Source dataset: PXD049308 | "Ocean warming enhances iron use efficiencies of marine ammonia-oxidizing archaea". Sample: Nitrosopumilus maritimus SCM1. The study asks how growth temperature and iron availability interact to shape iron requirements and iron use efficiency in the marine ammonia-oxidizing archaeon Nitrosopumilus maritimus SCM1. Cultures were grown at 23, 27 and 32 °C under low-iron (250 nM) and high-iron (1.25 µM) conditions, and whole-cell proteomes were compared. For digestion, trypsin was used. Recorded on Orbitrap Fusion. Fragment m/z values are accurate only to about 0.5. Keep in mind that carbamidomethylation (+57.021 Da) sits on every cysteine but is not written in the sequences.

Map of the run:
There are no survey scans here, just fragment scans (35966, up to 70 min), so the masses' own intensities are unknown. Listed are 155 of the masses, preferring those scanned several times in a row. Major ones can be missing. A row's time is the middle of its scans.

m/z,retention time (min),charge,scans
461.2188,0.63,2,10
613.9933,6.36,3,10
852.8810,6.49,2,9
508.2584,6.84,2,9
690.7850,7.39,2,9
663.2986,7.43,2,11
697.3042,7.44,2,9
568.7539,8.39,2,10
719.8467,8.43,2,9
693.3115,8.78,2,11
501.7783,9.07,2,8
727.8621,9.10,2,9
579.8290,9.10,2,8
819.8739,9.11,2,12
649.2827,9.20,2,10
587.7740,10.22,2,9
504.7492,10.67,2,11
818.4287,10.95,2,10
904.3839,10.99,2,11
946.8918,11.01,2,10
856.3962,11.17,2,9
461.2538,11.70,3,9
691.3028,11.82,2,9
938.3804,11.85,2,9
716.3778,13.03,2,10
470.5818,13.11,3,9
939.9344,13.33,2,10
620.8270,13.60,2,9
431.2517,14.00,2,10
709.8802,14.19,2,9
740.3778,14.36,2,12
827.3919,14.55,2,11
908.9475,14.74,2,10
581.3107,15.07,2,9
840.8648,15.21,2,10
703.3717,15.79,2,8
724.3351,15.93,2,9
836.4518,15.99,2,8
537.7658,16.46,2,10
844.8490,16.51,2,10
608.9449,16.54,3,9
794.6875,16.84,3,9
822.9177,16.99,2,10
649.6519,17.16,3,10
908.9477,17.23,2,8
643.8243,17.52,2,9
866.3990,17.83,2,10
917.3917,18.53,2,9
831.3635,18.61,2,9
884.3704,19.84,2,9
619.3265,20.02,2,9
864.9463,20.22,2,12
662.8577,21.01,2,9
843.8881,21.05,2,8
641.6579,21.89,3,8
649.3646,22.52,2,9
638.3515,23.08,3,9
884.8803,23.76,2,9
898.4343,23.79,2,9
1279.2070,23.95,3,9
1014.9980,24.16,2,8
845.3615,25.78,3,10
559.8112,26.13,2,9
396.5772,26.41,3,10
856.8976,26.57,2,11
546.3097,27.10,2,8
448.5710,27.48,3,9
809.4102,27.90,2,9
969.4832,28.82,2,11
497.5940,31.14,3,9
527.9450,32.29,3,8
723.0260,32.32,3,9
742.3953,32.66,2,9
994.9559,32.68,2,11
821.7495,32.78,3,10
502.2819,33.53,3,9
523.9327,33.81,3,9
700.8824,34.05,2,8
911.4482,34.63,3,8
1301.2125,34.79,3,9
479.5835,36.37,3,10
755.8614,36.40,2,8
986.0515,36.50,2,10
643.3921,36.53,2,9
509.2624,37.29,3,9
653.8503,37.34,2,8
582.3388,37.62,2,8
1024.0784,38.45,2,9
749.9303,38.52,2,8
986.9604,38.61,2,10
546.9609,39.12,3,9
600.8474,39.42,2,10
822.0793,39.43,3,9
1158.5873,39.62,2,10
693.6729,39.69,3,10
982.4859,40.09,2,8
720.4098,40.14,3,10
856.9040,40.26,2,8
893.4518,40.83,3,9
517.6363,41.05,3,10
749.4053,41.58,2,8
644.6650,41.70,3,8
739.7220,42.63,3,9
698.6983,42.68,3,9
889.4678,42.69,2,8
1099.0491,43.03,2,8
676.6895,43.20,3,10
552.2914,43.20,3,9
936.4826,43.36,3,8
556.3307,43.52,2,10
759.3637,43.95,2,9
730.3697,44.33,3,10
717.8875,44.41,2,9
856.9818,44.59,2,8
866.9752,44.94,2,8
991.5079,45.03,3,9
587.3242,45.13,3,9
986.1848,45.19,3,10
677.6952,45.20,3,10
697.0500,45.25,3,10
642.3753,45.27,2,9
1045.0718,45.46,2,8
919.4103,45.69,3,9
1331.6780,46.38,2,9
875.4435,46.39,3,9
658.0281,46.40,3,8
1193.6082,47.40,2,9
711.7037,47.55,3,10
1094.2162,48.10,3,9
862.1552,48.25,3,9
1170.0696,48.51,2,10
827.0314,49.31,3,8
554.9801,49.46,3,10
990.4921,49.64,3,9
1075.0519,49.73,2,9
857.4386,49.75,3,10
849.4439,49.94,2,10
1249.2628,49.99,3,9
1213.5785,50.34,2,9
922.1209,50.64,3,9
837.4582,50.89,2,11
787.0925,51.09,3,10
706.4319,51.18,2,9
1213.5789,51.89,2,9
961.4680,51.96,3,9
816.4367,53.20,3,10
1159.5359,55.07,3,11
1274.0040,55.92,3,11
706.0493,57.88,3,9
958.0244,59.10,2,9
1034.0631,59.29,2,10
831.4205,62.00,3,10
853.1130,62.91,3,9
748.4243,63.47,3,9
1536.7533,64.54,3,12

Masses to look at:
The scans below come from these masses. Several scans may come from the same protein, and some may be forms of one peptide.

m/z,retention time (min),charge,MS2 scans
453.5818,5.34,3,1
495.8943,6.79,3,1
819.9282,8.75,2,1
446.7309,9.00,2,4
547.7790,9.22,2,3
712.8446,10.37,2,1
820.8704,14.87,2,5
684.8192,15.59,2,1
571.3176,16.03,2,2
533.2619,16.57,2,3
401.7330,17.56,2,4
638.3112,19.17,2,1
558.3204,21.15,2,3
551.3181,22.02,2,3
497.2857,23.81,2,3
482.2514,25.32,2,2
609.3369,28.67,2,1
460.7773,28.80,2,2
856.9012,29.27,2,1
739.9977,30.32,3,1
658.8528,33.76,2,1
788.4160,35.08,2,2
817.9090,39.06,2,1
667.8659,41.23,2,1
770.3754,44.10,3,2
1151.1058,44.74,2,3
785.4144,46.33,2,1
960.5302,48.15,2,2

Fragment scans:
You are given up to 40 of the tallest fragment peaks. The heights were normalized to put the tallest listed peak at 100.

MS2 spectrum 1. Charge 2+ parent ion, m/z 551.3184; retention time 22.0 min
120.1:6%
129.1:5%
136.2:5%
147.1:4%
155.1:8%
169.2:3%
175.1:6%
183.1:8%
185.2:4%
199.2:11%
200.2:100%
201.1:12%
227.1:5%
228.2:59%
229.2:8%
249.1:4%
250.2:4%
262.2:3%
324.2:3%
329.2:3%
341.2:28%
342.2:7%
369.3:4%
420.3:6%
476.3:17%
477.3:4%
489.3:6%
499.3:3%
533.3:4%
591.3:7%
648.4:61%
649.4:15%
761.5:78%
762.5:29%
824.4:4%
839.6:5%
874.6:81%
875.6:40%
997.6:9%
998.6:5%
Top hit: NIIIGDTISR
Certainty: firm
Source protein: Arginine--tRNA ligase (argS, A9A493)
Ion assignments: y1 = 175.1 | a2 = 200.2 | b2 = 228.2 | y2 = 262.2 | b3-NH3 = 324.2 | b3 = 341.2 | y4 = 476.3 | y4 isotope = 477.3 | y5 = 591.3 | y6 = 648.4 | y6 isotope = 649.4 | y7 = 761.5 | y7 isotope = 762.5 | y8 = 874.6 | y8 isotope = 875.6

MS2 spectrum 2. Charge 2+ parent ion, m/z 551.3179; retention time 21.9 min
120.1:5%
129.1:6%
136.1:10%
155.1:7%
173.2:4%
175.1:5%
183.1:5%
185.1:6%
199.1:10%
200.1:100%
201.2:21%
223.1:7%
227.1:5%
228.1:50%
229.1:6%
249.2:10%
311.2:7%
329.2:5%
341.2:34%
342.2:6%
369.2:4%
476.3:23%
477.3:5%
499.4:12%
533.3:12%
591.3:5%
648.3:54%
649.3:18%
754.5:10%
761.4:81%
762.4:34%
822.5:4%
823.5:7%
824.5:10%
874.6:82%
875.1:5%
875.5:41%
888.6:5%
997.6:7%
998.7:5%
The same precursor as scan 1 and at about the same time. Recurring here: that scan's b2, b3, y1, y4, y5, y6, y7 and y8.
Top hit: NIIIGDTISR
Certainty: firm
Source protein: Arginine--tRNA ligase (argS, A9A493)
Ion assignments: y1 = 175.1 | a2 = 200.1 | b2 = 228.1 | b3 = 341.2 | y4 = 476.3 | y4 isotope = 477.3 | y5 = 591.3 | y6 = 648.3 | y6 isotope = 649.3 | y7 = 761.4 | y7 isotope = 762.4 | b8-H2O = 822.5 | b8-NH3 = 823.5 | y8 = 874.6

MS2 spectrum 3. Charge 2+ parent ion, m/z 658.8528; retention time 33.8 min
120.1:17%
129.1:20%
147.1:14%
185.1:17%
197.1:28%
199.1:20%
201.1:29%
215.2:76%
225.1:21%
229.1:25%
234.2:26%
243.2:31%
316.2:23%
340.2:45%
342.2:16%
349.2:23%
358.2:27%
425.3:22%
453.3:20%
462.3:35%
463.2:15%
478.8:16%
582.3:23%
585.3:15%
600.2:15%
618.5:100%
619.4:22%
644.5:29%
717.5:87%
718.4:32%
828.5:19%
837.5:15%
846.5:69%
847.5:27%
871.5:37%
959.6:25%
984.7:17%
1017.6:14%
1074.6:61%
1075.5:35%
Top hit: ELDLEVGVLDSK
Certainty: firm
Source protein: Translation initiation factor 6 (eif6, A9A305)
Ion assignments: y1-H2O = 129.1 | y1 = 147.1 | a2 = 215.2 | b2-H2O = 225.1 | y2 = 234.2 | b2 = 243.2 | b3-H2O = 340.2 | y3 = 349.2 | b3 = 358.2 | b4-H2O = 453.3 | y4 = 462.3 | y4 isotope = 463.2 | b5-H2O = 582.3 | b5 = 600.2 | y6 = 618.5 | y6 isotope = 619.4 | y7 = 717.5 | y7 isotope = 718.4 | y8-H2O = 828.5 | b8-H2O = 837.5 | y8 = 846.5 | y8 isotope = 847.5 | y9 = 959.6 | y10 = 1074.6 | y10 isotope = 1075.5

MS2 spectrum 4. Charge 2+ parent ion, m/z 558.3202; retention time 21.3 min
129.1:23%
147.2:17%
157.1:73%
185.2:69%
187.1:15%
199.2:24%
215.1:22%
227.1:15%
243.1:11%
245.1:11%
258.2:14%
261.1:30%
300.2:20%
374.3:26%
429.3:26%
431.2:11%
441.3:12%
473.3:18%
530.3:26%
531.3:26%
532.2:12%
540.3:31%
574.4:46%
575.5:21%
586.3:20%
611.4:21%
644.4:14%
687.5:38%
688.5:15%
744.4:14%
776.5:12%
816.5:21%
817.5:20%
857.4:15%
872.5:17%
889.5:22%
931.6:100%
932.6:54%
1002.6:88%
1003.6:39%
Top hit: IADEITVLNK
Certainty: firm
Source protein: IMP biosynthesis enzyme PurP domain protein (Nmar_0770, A9A5F5)
Ion assignments: y1-H2O = 129.1 | y1 = 147.2 | a2 = 157.1 | b2 = 185.2 | y2-H2O = 243.1 | y2 = 261.1 | b3 = 300.2 | y3 = 374.3 | b4 = 429.3 | y4 = 473.3 | y5 = 574.4 | y5 isotope = 575.5 | y6 = 687.5 | y6 isotope = 688.5 | y7 = 816.5 | y8 = 931.6 | y8 isotope = 932.6 | y9 = 1002.6 | y9 isotope = 1003.6

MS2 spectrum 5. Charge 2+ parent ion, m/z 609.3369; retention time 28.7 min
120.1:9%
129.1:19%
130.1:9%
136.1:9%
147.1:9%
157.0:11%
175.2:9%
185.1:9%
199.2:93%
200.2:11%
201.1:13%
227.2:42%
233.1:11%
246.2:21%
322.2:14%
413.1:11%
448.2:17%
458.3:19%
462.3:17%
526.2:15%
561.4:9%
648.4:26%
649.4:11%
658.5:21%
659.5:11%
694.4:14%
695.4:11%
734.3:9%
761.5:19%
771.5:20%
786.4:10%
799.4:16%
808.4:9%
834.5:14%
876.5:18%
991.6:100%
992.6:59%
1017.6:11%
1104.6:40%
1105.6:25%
Top hit: ILDDLSISDVK
Certainty: firm
Source protein: Arginine--tRNA ligase (argS, A9A493)
Ion assignments: y1-H2O = 129.1 | y1 = 147.1 | a2 = 199.2 | b2 = 227.2 | y2 = 246.2 | y4 = 448.2 | y5 = 561.4 | y6 = 648.4 | y6 isotope = 649.4 | y7 = 761.5 | y8 = 876.5 | y9 = 991.6 | y9 isotope = 992.6 | y10 = 1104.6 | y10 isotope = 1105.6

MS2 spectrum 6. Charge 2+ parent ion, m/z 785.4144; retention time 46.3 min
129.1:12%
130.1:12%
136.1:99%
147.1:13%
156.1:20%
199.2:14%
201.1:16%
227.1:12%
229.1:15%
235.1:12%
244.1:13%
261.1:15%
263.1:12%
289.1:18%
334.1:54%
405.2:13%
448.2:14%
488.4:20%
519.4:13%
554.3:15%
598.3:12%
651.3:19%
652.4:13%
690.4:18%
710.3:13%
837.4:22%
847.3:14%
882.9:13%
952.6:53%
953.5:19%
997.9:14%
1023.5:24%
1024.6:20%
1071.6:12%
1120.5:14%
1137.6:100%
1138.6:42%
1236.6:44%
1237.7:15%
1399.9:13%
Top hit: GLYVNADSVYDLLK
Certainty: firm
Source protein: Arginine--tRNA ligase (argS, A9A493)
Ion assignments: y1-H2O = 129.1 | Imm-Y = 136.1 | y1 = 147.1 | b3 = 334.1 | a4 = 405.2 | y4 = 488.4 | y5 = 651.3 | y7 = 837.4 | y8 = 952.6 | y8 isotope = 953.5 | y9 = 1023.5 | y10-NH3 = 1120.5 | y10 = 1137.6 | y10 isotope = 1138.6 | y11 = 1236.6 | y11 isotope = 1237.7 | y12 = 1399.9

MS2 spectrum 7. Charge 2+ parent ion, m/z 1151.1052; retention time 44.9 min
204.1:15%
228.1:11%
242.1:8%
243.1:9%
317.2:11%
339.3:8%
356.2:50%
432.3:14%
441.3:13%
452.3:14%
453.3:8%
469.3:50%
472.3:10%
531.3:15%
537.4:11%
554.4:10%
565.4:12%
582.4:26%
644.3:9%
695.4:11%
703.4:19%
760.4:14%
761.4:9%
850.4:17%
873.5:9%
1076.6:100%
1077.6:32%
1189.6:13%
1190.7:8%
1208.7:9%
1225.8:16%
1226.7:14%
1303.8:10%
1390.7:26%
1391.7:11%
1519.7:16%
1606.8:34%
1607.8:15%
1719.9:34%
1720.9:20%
Top hit: LNQLILSESNLPEFGDVDIGK
Certainty: firm
Source protein: Arginine--tRNA ligase (argS, A9A493)
Ion assignments: y2 = 204.1 | b2 = 228.1 | y3 = 317.2 | b3-NH3 = 339.3 | b3 = 356.2 | y4 = 432.3 | a4 = 441.3 | b4-NH3 = 452.3 | b4 = 469.3 | y5 = 531.3 | a5 = 554.4 | b5-NH3 = 565.4 | b5 = 582.4 | b6 = 695.4 | y7 = 703.4 | y14++ = 760.4 | y8 = 850.4 | y10 = 1076.6 | y10 isotope = 1077.6 | y11 = 1189.6 | y11 isotope = 1190.7 | b11-NH3 = 1208.7 | b11 = 1225.8 | b11 isotope = 1226.7 | y12 = 1303.8 | y13 = 1390.7 | y13 isotope = 1391.7 | y14 = 1519.7 | y15 = 1606.8 | y15 isotope = 1607.8 | y16 = 1719.9 | y16 isotope = 1720.9

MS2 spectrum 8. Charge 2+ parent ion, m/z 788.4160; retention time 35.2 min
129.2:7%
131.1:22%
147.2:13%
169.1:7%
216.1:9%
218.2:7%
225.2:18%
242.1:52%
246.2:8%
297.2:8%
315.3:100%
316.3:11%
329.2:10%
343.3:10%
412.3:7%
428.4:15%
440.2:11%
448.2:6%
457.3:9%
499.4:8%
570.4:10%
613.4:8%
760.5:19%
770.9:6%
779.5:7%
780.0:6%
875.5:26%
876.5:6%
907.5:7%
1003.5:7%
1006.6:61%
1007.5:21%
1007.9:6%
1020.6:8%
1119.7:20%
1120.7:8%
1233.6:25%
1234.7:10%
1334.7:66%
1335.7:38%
Top hit: LQTNLMDFNALPAK
Certainty: firm
Source protein: IMP biosynthesis enzyme PurP domain protein (Nmar_0770, A9A5F5)
Ion assignments: y1-H2O = 129.2 | y1 = 147.2 | y2 = 218.2 | b2-NH3 = 225.2 | b2 = 242.1 | y3-H2O = 297.2 | y3 or a3 = 315.3 | b3 = 343.3 | y4 = 428.4 | b4-NH3 = 440.2 | b4 = 457.3 | y5 = 499.4 | b5 = 570.4 | y6 = 613.4 | y7 = 760.5 | p-H2O++ = 779.5 | y8 = 875.5 | y8 isotope = 876.5 | y9 = 1006.6 | y9 isotope = 1007.5 | y10 = 1119.7 | y10 isotope = 1120.7 | y11 = 1233.6 | y11 isotope = 1234.7 | y12 = 1334.7 | y12 isotope = 1335.7

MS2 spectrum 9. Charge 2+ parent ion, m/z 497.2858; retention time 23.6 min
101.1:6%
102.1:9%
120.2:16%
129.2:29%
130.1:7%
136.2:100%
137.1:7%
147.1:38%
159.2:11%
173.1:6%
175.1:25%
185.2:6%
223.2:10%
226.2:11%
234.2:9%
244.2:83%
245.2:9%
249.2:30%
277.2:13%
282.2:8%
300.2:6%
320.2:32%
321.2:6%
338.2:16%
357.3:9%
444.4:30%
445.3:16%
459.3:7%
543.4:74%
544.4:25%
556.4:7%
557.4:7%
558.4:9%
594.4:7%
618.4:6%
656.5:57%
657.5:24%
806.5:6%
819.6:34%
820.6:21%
Top hit: SSYIVSLPK
Certainty: firm
Source protein: Phosphate uptake regulator, PhoU (Nmar_1604, A9A622)
Ion assignments: y1-H2O = 129.2 | Imm-Y = 136.2 | y1 or a2 = 147.1 | b2 = 175.1 | y2-H2O = 226.2 | y2 = 244.2 | b3-H2O = 320.2 | b3 = 338.2 | y3 = 357.3 | y4 = 444.4 | y5 = 543.4 | y5 isotope = 544.4 | y6 = 656.5 | y6 isotope = 657.5 | y7 = 819.6 | y7 isotope = 820.6

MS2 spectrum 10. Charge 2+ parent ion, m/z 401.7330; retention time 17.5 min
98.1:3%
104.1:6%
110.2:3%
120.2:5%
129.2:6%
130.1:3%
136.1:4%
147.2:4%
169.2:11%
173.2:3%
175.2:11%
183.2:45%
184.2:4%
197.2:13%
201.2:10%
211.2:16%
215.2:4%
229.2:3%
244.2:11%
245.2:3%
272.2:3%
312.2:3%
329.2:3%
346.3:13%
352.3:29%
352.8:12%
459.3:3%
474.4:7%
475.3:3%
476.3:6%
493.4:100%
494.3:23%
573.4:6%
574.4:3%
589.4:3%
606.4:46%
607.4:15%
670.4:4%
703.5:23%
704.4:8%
Top hit: VPIFGNR
Certainty: firm
Source protein: IMP biosynthesis enzyme PurP domain protein (Nmar_0770, A9A5F5)
Ion assignments: Imm-F = 120.2 | a2 = 169.2 | y1 = 175.2 | b2 = 197.2 | y2-NH3 = 272.2 | y3-NH3 = 329.2 | y3 = 346.3 | y6++ = 352.3 | y4-NH3 = 476.3 | y4 = 493.4 | y4 isotope = 494.3 | y5-NH3 = 589.4 | y5 = 606.4 | y5 isotope = 607.4 | y6 = 703.5 | y6 isotope = 704.4

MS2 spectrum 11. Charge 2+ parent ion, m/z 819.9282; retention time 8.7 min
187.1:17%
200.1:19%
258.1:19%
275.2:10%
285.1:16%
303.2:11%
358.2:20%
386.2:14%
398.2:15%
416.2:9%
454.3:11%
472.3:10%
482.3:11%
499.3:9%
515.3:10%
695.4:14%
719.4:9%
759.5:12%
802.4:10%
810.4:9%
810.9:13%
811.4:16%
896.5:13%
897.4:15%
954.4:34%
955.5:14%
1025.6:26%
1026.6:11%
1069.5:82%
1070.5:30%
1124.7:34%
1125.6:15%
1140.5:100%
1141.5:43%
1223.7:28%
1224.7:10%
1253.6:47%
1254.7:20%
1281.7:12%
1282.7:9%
Top hit: NSTIVVEHTSVNPNK
Certainty: firm
Source protein: Arginine--tRNA ligase (argS, A9A493)
Ion assignments: a3 = 275.2 | b3-H2O = 285.1 | b3 = 303.2 | y3 = 358.2 | b4-H2O = 398.2 | b4 = 416.2 | y4-H2O = 454.3 | y4 = 472.3 | b5 = 515.3 | y13++ = 719.4 | y7 = 759.5 | p-H2O++ = 810.9 | y8 = 896.5 | y9 = 1025.6 | y9 isotope = 1026.6 | y10 = 1124.7 | y10 isotope = 1125.6 | y11 = 1223.7 | y11 isotope = 1224.7 | b12 = 1281.7 | b12 isotope = 1282.7

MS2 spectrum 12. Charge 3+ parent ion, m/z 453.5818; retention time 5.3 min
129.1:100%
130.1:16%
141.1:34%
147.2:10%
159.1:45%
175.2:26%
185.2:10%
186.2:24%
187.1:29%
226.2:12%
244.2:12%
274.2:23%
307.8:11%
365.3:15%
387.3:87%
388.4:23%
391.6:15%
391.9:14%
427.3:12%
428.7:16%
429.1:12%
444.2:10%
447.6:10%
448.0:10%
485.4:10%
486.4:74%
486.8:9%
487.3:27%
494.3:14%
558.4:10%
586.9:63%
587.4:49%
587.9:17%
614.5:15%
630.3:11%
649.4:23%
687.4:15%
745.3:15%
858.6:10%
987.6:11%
Top hit: GEGKEEDKVIVR
Certainty: firm
Source protein: Arginine--tRNA ligase (argS, A9A493)
Ion assignments: a2 = 159.1 | y1 = 175.2 | b2 = 187.1 | b3-H2O = 226.2 | b3 = 244.2 | y2 = 274.2 | y5++ = 307.8 | y6++ = 365.3 | y3 = 387.3 | y3 isotope = 388.4 | y10+++ = 391.9 | p-H2O+++ = 448.0 | y8-H2O++ = 485.4 | y4 = 486.4 | b9++ = 486.8 | y8++ = 494.3 | y9++ = 558.4 | y10++ = 586.9 | y5 = 614.5 | b6 = 630.3 | b7 = 745.3 | y7 = 858.6 | y8 = 987.6

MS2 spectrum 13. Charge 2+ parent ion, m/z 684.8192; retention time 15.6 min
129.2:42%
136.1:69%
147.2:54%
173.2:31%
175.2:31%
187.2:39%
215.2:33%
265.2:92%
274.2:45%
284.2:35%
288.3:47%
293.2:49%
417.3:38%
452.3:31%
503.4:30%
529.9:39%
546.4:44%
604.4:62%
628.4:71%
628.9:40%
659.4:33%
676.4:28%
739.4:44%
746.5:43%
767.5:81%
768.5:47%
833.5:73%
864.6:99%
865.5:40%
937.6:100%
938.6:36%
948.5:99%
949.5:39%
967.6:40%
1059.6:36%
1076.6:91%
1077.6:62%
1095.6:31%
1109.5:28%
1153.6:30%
Top hit: YEQDSSLEEIR
Certainty: firm
Source protein: Arginine--tRNA ligase (argS, A9A493)
Ion assignments: y1 = 175.2 | a2 = 265.2 | y2 = 288.3 | b2 = 293.2 | y3 = 417.3 | y4 = 546.4 | y5 = 659.4 | y6 = 746.5 | y7 = 833.5 | y8 = 948.5 | y8 isotope = 949.5 | y9 = 1076.6 | y9 isotope = 1077.6

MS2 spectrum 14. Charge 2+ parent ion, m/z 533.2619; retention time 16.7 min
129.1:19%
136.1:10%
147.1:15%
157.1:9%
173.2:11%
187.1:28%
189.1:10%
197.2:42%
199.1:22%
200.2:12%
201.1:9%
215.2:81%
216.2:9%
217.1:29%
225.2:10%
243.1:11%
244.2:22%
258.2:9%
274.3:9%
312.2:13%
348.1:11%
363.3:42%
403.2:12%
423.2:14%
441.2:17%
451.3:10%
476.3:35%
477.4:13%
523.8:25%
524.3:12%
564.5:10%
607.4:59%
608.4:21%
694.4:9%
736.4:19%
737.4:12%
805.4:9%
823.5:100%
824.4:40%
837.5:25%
Top hit: EISEMLSEK
Certainty: firm
Source protein: Arginine--tRNA ligase (argS, A9A493)
Ion assignments: y1-H2O = 129.1 | y1 = 147.1 | a2 = 215.2 | b2-H2O = 225.2 | b2 = 243.1 | y2-H2O = 258.2 | b3-H2O = 312.2 | y3 = 363.3 | b4-H2O = 441.2 | y4 = 476.3 | y4 isotope = 477.4 | p-H2O++ = 524.3 | y5 = 607.4 | y5 isotope = 608.4 | y6 = 736.4 | y6 isotope = 737.4 | y7-H2O = 805.4 | y7 = 823.5 | y7 isotope = 824.4

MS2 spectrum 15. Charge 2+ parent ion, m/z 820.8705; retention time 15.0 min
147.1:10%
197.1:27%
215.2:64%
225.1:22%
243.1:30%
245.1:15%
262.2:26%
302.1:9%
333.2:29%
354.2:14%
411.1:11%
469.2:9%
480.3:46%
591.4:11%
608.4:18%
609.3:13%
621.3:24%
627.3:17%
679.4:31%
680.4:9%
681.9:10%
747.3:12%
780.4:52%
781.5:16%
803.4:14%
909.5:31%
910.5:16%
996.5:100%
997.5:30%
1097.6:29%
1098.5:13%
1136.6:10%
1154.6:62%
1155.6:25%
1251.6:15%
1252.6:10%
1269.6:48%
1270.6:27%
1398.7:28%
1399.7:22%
Top hit: ELEDGTSETAQFADK
Certainty: firm
Source protein: Arginine--tRNA ligase (argS, A9A493)
Ion assignments: y1 = 147.1 | a2 = 215.2 | b2-H2O = 225.1 | b2 = 243.1 | y2-NH3 = 245.1 | y2 = 262.2 | y3 = 333.2 | b3-H2O = 354.2 | b4-H2O = 469.2 | y4 = 480.3 | y5-NH3 = 591.4 | y5 = 608.4 | b6-H2O = 627.3 | y6 = 679.4 | y6 isotope = 680.4 | y7 = 780.4 | y7 isotope = 781.5 | y8 = 909.5 | y8 isotope = 910.5 | y9 = 996.5 | y9 isotope = 997.5 | y10 = 1097.6 | y10 isotope = 1098.5 | y11-H2O = 1136.6 | y11 = 1154.6 | y11 isotope = 1155.6 | y12-H2O = 1251.6 | y12 = 1269.6 | y12 isotope = 1270.6 | y13 = 1398.7 | y13 isotope = 1399.7

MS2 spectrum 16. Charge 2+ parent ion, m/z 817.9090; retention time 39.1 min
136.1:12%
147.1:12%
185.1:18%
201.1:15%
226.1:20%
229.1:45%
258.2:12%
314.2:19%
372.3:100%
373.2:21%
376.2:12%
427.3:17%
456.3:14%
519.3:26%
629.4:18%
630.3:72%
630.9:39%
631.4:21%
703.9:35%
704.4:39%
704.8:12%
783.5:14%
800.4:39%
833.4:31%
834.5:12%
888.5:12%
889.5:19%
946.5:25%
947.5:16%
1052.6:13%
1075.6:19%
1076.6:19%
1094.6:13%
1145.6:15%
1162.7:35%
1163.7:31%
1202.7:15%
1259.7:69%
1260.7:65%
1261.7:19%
Top hit: IDFPSEIENAFPQK
Certainty: firm
Source protein: Streptogramin lyase (Nmar_1671, A9A1Q2)
Ion assignments: y1 = 147.1 | a2 = 201.1 | b2 = 229.1 | y2-NH3 = 258.2 | y3 = 372.3 | y3 isotope = 373.2 | b3 = 376.2 | b4-NH3 = 456.3 | y4 = 519.3 | y11++ = 630.3 | y12++ = 703.9 | y6 = 704.4 | y7 = 833.4 | y7 isotope = 834.5 | y8 = 946.5 | y8 isotope = 947.5 | y9 = 1075.6 | y10-NH3 = 1145.6 | y10 = 1162.7 | y10 isotope = 1163.7 | y11 = 1259.7 | y11 isotope = 1260.7

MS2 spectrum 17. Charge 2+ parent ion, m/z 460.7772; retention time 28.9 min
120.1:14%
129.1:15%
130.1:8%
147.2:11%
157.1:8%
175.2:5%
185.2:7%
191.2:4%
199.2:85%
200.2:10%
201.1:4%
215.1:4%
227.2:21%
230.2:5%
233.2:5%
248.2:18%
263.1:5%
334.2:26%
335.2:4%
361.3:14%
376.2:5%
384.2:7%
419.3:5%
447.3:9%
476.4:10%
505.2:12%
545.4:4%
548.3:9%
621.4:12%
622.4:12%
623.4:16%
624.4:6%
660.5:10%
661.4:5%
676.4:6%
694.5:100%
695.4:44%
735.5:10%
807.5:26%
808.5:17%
Top hit: IIAFDLTK
Certainty: firm
Source protein: Arginine--tRNA ligase (argS, A9A493)
Ion assignments: Imm-F = 120.1 | y1-H2O = 129.1 | y1 = 147.2 | a2 = 199.2 | b2 = 227.2 | y2 = 248.2 | y3 = 361.3 | y4 = 476.4 | y5 = 623.4 | y5 isotope = 624.4 | y6-H2O = 676.4 | y6 = 694.5 | y6 isotope = 695.4 | y7 = 807.5 | y7 isotope = 808.5

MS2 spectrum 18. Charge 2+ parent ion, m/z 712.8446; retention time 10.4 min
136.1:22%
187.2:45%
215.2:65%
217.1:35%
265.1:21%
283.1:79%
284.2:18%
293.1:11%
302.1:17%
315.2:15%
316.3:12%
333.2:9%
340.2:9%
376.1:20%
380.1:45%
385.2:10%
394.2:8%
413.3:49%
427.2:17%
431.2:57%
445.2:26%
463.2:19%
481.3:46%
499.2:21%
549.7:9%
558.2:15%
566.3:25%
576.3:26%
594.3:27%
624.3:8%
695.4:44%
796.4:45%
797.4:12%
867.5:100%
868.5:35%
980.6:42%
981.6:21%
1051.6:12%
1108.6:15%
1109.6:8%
Top hit: GGDSGAIATANYTAR
Certainty: firm
Source protein: DNA polymerase IV (dbh, A9A3A9)
Ion assignments: Imm-Y = 136.1 | b6-H2O = 427.2 | b6 = 445.2 | b7 = 558.2 | y5 = 624.3 | y6 = 695.4 | y7 = 796.4 | y7 isotope = 797.4 | y8 = 867.5 | y8 isotope = 868.5 | y9 = 980.6 | y9 isotope = 981.6 | y10 = 1051.6 | y11 = 1108.6 | y11 isotope = 1109.6

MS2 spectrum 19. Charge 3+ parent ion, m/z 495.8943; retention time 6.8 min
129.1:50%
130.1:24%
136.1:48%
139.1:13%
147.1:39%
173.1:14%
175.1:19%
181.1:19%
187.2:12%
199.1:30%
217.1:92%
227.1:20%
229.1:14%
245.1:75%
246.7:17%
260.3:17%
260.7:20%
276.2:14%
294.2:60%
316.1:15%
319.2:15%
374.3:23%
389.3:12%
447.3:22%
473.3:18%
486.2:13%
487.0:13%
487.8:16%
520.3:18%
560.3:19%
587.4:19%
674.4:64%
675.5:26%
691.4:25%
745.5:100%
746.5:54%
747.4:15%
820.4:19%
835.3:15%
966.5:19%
Top hit: RHPEMDDSEIEK
Certainty: firm
Source protein: Arginine--tRNA ligase (argS, A9A493)
Ion assignments: a1 or y1-H2O = 129.1 | y1 = 147.1 | b4++ = 260.7 | y2 = 276.2 | b2 = 294.2 | b3-NH3 = 374.3 | y3 = 389.3 | b4 = 520.3 | y5-H2O = 587.4 | y7 = 835.3 | y8 = 966.5

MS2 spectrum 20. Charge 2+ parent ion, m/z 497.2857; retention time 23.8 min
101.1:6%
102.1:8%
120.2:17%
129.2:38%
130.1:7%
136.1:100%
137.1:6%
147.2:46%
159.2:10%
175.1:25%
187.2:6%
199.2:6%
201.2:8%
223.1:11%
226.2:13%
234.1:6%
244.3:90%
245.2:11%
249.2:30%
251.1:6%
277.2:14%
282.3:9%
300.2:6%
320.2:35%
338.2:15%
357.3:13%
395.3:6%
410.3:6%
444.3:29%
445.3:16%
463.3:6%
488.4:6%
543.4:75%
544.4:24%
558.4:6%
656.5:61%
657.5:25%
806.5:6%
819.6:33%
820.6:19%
The same precursor as scan 9 and at about the same time. Recurring here: that scan's b2, b3, y2, y3, y4, y5, y6 and y7.
Top hit: SSYIVSLPK
Certainty: firm
Source protein: Phosphate uptake regulator, PhoU (Nmar_1604, A9A622)
Ion assignments: y1-H2O = 129.2 | Imm-Y = 136.1 | y1 or a2 = 147.2 | b2 = 175.1 | y2-H2O = 226.2 | y2 = 244.3 | b3-H2O = 320.2 | b3 = 338.2 | y3 = 357.3 | y7++ = 410.3 | y4 = 444.3 | p-H2O++ = 488.4 | y5 = 543.4 | y5 isotope = 544.4 | y6 = 656.5 | y6 isotope = 657.5 | y7 = 819.6 | y7 isotope = 820.6

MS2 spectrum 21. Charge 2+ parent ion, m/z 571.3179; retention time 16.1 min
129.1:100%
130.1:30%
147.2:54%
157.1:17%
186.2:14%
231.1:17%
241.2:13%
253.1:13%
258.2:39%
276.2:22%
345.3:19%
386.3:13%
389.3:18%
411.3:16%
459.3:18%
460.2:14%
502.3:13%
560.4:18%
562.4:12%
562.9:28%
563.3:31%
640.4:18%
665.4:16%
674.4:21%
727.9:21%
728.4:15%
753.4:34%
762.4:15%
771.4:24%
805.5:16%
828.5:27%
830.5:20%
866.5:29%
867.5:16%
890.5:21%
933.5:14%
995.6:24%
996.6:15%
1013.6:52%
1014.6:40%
Top hit: KGQYYLLEK
Certainty: firm
Source protein: IMP biosynthesis enzyme PurP domain protein (Nmar_0770, A9A5F5)
Ion assignments: y1-H2O = 129.1 | y1 = 147.2 | b2 = 186.2 | y2-H2O = 258.2 | y2 = 276.2 | y3 = 389.3 | b4-H2O = 459.3 | y4 = 502.3 | p-H2O++ = 562.4 | b5 = 640.4 | y5 = 665.4 | b6 = 753.4 | y6 = 828.5 | b7 = 866.5 | b7 isotope = 867.5 | b8 = 995.6 | y8 = 1013.6 | y8 isotope = 1014.6

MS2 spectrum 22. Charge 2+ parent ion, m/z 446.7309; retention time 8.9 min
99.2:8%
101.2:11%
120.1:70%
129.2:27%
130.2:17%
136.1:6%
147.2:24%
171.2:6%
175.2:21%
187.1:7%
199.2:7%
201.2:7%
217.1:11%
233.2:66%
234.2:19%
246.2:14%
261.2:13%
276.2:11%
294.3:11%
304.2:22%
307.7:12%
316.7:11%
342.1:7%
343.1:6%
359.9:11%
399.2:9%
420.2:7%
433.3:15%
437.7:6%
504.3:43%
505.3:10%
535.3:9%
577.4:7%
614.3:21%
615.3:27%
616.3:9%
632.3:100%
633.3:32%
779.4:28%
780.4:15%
Top hit: LFQAEER
Certainty: firm
Source protein: IMP biosynthesis enzyme PurP domain protein (Nmar_0770, A9A5F5)
Ion assignments: Imm-F = 120.1 | y1 = 175.2 | a2 = 233.2 | b2 = 261.2 | y2 = 304.2 | y5-H2O++ = 307.7 | y5++ = 316.7 | y3 = 433.3 | p-H2O++ = 437.7 | y4 = 504.3 | y4 isotope = 505.3 | y5-H2O = 614.3 | y5-NH3 = 615.3 | y5-NH3 isotope = 616.3 | y5 = 632.3 | y5 isotope = 633.3 | y6 = 779.4 | y6 isotope = 780.4

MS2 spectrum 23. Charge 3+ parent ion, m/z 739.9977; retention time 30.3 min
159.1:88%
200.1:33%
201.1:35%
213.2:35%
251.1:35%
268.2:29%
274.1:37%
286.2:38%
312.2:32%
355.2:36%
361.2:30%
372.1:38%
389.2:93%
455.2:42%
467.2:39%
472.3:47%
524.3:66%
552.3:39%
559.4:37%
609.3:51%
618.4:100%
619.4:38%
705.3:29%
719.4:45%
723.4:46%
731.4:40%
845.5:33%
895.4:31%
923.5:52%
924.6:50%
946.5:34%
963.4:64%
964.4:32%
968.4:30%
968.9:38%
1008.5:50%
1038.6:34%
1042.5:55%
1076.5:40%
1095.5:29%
Top hit: ENNEDLAQEVINTDDEVDR
Certainty: tentative
Source protein: Phosphate uptake regulator, PhoU (Nmar_1604, A9A622), if the peptide is right
Ion assignments: y3 = 389.2 | y8 = 963.4 | y8 isotope = 964.4 | y9 = 1076.5

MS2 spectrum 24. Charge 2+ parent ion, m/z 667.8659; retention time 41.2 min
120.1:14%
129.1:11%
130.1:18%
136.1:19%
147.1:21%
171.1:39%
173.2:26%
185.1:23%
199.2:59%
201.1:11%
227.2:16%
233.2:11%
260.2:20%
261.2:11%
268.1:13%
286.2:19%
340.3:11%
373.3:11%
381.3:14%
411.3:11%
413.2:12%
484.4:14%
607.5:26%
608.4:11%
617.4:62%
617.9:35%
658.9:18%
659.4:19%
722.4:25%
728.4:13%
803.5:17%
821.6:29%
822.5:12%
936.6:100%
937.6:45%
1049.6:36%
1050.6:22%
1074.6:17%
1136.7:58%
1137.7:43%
Top hit: TPSIDVDFSLLK
Certainty: firm
Source protein: Arginine--tRNA ligase (argS, A9A493)
Ion assignments: Imm-F = 120.1 | y1-H2O = 129.1 | y1-NH3 = 130.1 | y1 = 147.1 | a2 = 171.1 | b2 = 199.2 | y2 = 260.2 | b3-H2O = 268.1 | b3 = 286.2 | y3 = 373.3 | b4-H2O = 381.3 | y7++ = 411.3 | y5 = 607.5 | y5 isotope = 608.4 | y11++ = 617.4 | p-H2O++ = 658.9 | y6 = 722.4 | b7 = 728.4 | y7-H2O = 803.5 | y7 = 821.6 | y7 isotope = 822.5 | y8 = 936.6 | y8 isotope = 937.6 | y9 = 1049.6 | y9 isotope = 1050.6 | y10 = 1136.7 | y10 isotope = 1137.7

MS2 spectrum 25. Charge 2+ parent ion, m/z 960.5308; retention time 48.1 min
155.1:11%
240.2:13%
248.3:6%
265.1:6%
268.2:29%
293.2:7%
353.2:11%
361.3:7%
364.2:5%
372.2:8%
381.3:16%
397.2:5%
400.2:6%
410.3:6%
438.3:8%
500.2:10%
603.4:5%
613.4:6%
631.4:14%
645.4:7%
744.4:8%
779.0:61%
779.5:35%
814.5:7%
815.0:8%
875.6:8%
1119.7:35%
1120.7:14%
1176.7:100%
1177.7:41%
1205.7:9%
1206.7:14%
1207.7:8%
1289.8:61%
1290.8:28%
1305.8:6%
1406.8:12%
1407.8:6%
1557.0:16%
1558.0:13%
Top hit: EYAPGIIGPFSLQSVITK
Certainty: good
Source protein: IMP biosynthesis enzyme PurP domain protein (Nmar_0770, A9A5F5)
Ion assignments: y2 = 248.3 | a2 = 265.1 | b2 = 293.2 | y3 = 361.3 | b3 = 364.2 | b5-H2O = 500.2 | a6 = 603.4 | b6-H2O = 613.4 | b6 = 631.4 | y12++ = 645.4 | b7 = 744.4 | y15++ = 779.0 | y16++ = 814.5 | y8 = 875.6 | y10 = 1119.7 | y10 isotope = 1120.7 | y11 = 1176.7 | y11 isotope = 1177.7 | y12 = 1289.8 | y12 isotope = 1290.8 | y15 = 1557.0 | y15 isotope = 1558.0

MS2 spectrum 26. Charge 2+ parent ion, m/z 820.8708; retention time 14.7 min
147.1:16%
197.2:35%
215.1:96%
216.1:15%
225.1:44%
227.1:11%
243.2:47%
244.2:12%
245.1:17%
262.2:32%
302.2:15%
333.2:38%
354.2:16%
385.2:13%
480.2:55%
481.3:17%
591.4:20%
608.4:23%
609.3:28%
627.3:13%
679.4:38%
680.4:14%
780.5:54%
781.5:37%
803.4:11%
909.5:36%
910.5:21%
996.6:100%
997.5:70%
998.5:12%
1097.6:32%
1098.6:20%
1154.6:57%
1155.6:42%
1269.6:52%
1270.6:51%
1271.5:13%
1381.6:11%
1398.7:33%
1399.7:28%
Same precursor as scan 15 and at about the same time. Recurring here: that scan's y6, y7, y8, y9, y10, y11, y12 and y13.
Top hit: ELEDGTSETAQFADK
Certainty: firm
Source protein: Arginine--tRNA ligase (argS, A9A493)
Ion assignments: y1 = 147.1 | a2 = 215.1 | b2-H2O = 225.1 | b2 = 243.2 | y2-NH3 = 245.1 | y2 = 262.2 | y3 = 333.2 | b3-H2O = 354.2 | y4 = 480.2 | y4 isotope = 481.3 | y5 = 608.4 | b6-H2O = 627.3 | y6 = 679.4 | y6 isotope = 680.4 | y7 = 780.5 | y8 = 909.5 | y8 isotope = 910.5 | y9 = 996.6 | y9 isotope = 997.5 | y10 = 1097.6 | y10 isotope = 1098.6 | y11 = 1154.6 | y11 isotope = 1155.6 | y12 = 1269.6 | y12 isotope = 1270.6 | y13-NH3 = 1381.6 | y13 = 1398.7 | y13 isotope = 1399.7

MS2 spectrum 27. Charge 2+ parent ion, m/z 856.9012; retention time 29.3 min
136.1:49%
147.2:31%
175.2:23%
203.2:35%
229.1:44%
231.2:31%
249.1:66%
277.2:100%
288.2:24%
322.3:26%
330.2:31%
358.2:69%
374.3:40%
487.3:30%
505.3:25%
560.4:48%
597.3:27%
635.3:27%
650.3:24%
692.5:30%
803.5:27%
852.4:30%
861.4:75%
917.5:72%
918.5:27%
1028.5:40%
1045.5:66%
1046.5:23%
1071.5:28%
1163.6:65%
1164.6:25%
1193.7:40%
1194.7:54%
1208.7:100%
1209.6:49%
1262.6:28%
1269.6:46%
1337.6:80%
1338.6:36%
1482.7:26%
Top hit: EFVEYQNDQWNLK
Certainty: firm
Source protein: Streptogramin lyase (Nmar_1671, A9A1Q2)
Ion assignments: Imm-Y = 136.1 | y1 = 147.2 | a2 = 249.1 | b2 = 277.2 | b3-H2O = 358.2 | y3 = 374.3 | b4-H2O = 487.3 | b4 = 505.3 | y4 = 560.4 | b5-H2O = 650.3 | y6 = 803.5 | y7 = 917.5 | y7 isotope = 918.5 | y8 = 1045.5 | y8 isotope = 1046.5 | y9 = 1208.7 | y9 isotope = 1209.6 | y10 = 1337.6 | y10 isotope = 1338.6

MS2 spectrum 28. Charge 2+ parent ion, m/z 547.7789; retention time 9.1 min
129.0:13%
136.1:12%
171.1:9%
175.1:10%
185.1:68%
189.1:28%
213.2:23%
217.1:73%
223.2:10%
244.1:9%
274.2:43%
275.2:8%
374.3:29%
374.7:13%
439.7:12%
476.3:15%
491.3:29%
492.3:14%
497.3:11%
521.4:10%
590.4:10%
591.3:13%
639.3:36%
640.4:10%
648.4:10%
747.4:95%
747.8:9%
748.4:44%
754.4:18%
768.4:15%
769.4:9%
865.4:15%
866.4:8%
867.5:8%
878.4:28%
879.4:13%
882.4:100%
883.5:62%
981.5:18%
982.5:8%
Top hit: IVNEYSDVR
Certainty: firm
Source protein: IMP biosynthesis enzyme PurP domain protein (Nmar_0770, A9A5F5)
Ion assignments: Imm-Y = 136.1 | y1 = 175.1 | a2 = 185.1 | b2 = 213.2 | y2 = 274.2 | y4 = 476.3 | y8++ = 491.3 | a5 = 591.3 | y5 = 639.3 | y5 isotope = 640.4 | y6 = 768.4 | y6 isotope = 769.4 | y7-NH3 = 865.4 | y7-NH3 isotope = 866.4 | y7 = 882.4 | y7 isotope = 883.5 | y8 = 981.5 | y8 isotope = 982.5

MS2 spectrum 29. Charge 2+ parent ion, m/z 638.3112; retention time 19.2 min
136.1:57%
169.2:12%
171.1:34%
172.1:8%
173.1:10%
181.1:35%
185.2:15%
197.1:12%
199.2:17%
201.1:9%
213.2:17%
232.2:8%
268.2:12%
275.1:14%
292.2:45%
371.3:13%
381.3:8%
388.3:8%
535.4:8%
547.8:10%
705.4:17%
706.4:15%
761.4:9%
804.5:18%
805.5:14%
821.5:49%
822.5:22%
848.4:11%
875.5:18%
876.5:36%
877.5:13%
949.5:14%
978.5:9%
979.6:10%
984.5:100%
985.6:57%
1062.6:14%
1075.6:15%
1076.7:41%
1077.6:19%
Top hit: YQYGQTFGVGR
Certainty: firm
Source protein: IMP biosynthesis enzyme PurP domain protein (Nmar_0770, A9A5F5)
Ion assignments: y2 = 232.2 | y5++ = 268.2 | b2-NH3 = 275.1 | b2 = 292.2 | y4-NH3 = 371.3 | y4 = 388.3 | y5 = 535.4 | y8-NH3 = 804.5 | y8 = 821.5 | y8 isotope = 822.5 | y9 = 984.5 | y9 isotope = 985.6

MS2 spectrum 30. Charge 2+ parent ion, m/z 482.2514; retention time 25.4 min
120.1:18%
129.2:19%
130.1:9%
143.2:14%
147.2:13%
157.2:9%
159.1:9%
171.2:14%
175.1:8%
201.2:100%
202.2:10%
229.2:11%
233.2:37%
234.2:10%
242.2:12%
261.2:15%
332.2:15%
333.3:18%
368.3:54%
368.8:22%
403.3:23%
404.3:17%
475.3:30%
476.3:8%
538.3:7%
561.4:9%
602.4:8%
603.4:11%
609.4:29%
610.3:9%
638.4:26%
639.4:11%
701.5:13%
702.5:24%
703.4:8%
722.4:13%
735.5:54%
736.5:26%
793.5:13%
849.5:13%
Top hit: DIPYAAWK
Certainty: firm
Source protein: Arginine--tRNA ligase (argS, A9A493)
Ion assignments: y1-H2O = 129.2 | y1 = 147.2 | Imm-W = 159.1 | a2 = 201.2 | b2 = 229.2 | y2 = 333.3 | y6++ = 368.3 | y3 = 404.3 | y4 = 475.3 | y4 isotope = 476.3 | a6 = 603.4 | y5 = 638.4 | y5 isotope = 639.4 | y6 = 735.5 | y6 isotope = 736.5

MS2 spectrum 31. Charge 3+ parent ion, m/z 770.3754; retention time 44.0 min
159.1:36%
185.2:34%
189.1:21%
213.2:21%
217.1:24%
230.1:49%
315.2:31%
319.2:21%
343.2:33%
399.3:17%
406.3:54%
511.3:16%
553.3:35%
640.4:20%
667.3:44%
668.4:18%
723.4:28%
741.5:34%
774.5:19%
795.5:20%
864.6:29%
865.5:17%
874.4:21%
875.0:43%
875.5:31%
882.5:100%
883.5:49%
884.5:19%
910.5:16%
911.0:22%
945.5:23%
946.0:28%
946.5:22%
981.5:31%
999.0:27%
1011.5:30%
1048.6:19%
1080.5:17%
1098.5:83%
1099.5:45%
Top hit: VLWQTILNDGASESQNFSGDK
Certainty: firm
Source protein: Arginine--tRNA ligase (argS, A9A493)
Ion assignments: Imm-W = 159.1 | a2 = 185.2 | b2 = 213.2 | y3 = 319.2 | b3 = 399.3 | y4 = 406.3 | y5 = 553.3 | y6 = 667.3 | y6 isotope = 668.4 | b6-H2O = 723.4 | b6 = 741.5 | y7 = 795.5 | y8 = 882.5 | y8 isotope = 883.5 | y9 = 1011.5 | y10-H2O = 1080.5 | y10 = 1098.5 | y10 isotope = 1099.5

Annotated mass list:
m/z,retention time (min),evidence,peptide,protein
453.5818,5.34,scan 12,GEGKEEDKVIVR,argS
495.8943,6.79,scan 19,RHPEMDDSEIEK,argS
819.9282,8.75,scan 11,NSTIVVEHTSVNPNK,argS
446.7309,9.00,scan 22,LFQAEER,IMP biosynthesis enzyme PurP domain protein (A9A5F5)
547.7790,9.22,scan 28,IVNEYSDVR,IMP biosynthesis enzyme PurP domain protein (A9A5F5)
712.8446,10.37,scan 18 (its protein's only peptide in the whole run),GGDSGAIATANYTAR,dbh (rests on one peptide)
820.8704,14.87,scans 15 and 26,ELEDGTSETAQFADK,argS
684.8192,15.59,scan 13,YEQDSSLEEIR,argS
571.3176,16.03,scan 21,KGQYYLLEK,IMP biosynthesis enzyme PurP domain protein (A9A5F5)
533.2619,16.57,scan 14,EISEMLSEK,argS
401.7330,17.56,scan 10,VPIFGNR,IMP biosynthesis enzyme PurP domain protein (A9A5F5)
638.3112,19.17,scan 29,YQYGQTFGVGR,IMP biosynthesis enzyme PurP domain protein (A9A5F5)
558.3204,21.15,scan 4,IADEITVLNK,IMP biosynthesis enzyme PurP domain protein (A9A5F5)
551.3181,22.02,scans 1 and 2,NIIIGDTISR,argS
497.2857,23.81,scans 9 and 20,SSYIVSLPK,"Phosphate uptake regulator, PhoU (A9A622)"
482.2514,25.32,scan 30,DIPYAAWK,argS
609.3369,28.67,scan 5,ILDDLSISDVK,argS
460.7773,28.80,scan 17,IIAFDLTK,argS
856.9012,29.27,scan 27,EFVEYQNDQWNLK,Streptogramin lyase (A9A1Q2)
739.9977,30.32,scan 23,ENNEDLAQEVINTDDEVDR (uncertain),"Phosphate uptake regulator, PhoU (A9A622), if the peptide is right"
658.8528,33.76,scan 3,ELDLEVGVLDSK,eif6
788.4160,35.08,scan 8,LQTNLMDFNALPAK,IMP biosynthesis enzyme PurP domain protein (A9A5F5)
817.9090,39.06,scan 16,IDFPSEIENAFPQK,Streptogramin lyase (A9A1Q2)
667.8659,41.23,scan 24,TPSIDVDFSLLK,argS
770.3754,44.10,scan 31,VLWQTILNDGASESQNFSGDK,argS
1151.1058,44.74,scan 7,LNQLILSESNLPEFGDVDIGK,argS
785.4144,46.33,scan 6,GLYVNADSVYDLLK,argS
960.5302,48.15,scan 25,EYAPGIIGPFSLQSVITK,IMP biosynthesis enzyme PurP domain protein (A9A5F5)

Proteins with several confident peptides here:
- Scans 1, 2, 5, 6, 7, 11, 12, 13, 14, 15, 17, 19, 24, 26, 30 and 31: 14 peptides of Arginine--tRNA ligase (argS, A9A493). These scans cover residues 17-27, 58-66, 95-130, 139-148, 208-218, 224-238, 302-313, 324-331, 353-373, 437-450, 460-471, 493-500 and 529-540 of its 628 residues.
- Scans 4, 8, 10, 21, 22, 25, 28 and 29: 8 peptides of IMP biosynthesis enzyme PurP domain protein (Nmar_0770, A9A5F5). These scans cover residues 10-18, 59-68, 109-115, 117-123, 127-135, 232-245, 288-305 and 333-343 of its 363 residues.
- Scans 16 and 27: 2 peptides of Streptogramin lyase (Nmar_1671, A9A1Q2). These scans cover residues 126-138 and 177-190 of its 524 residues.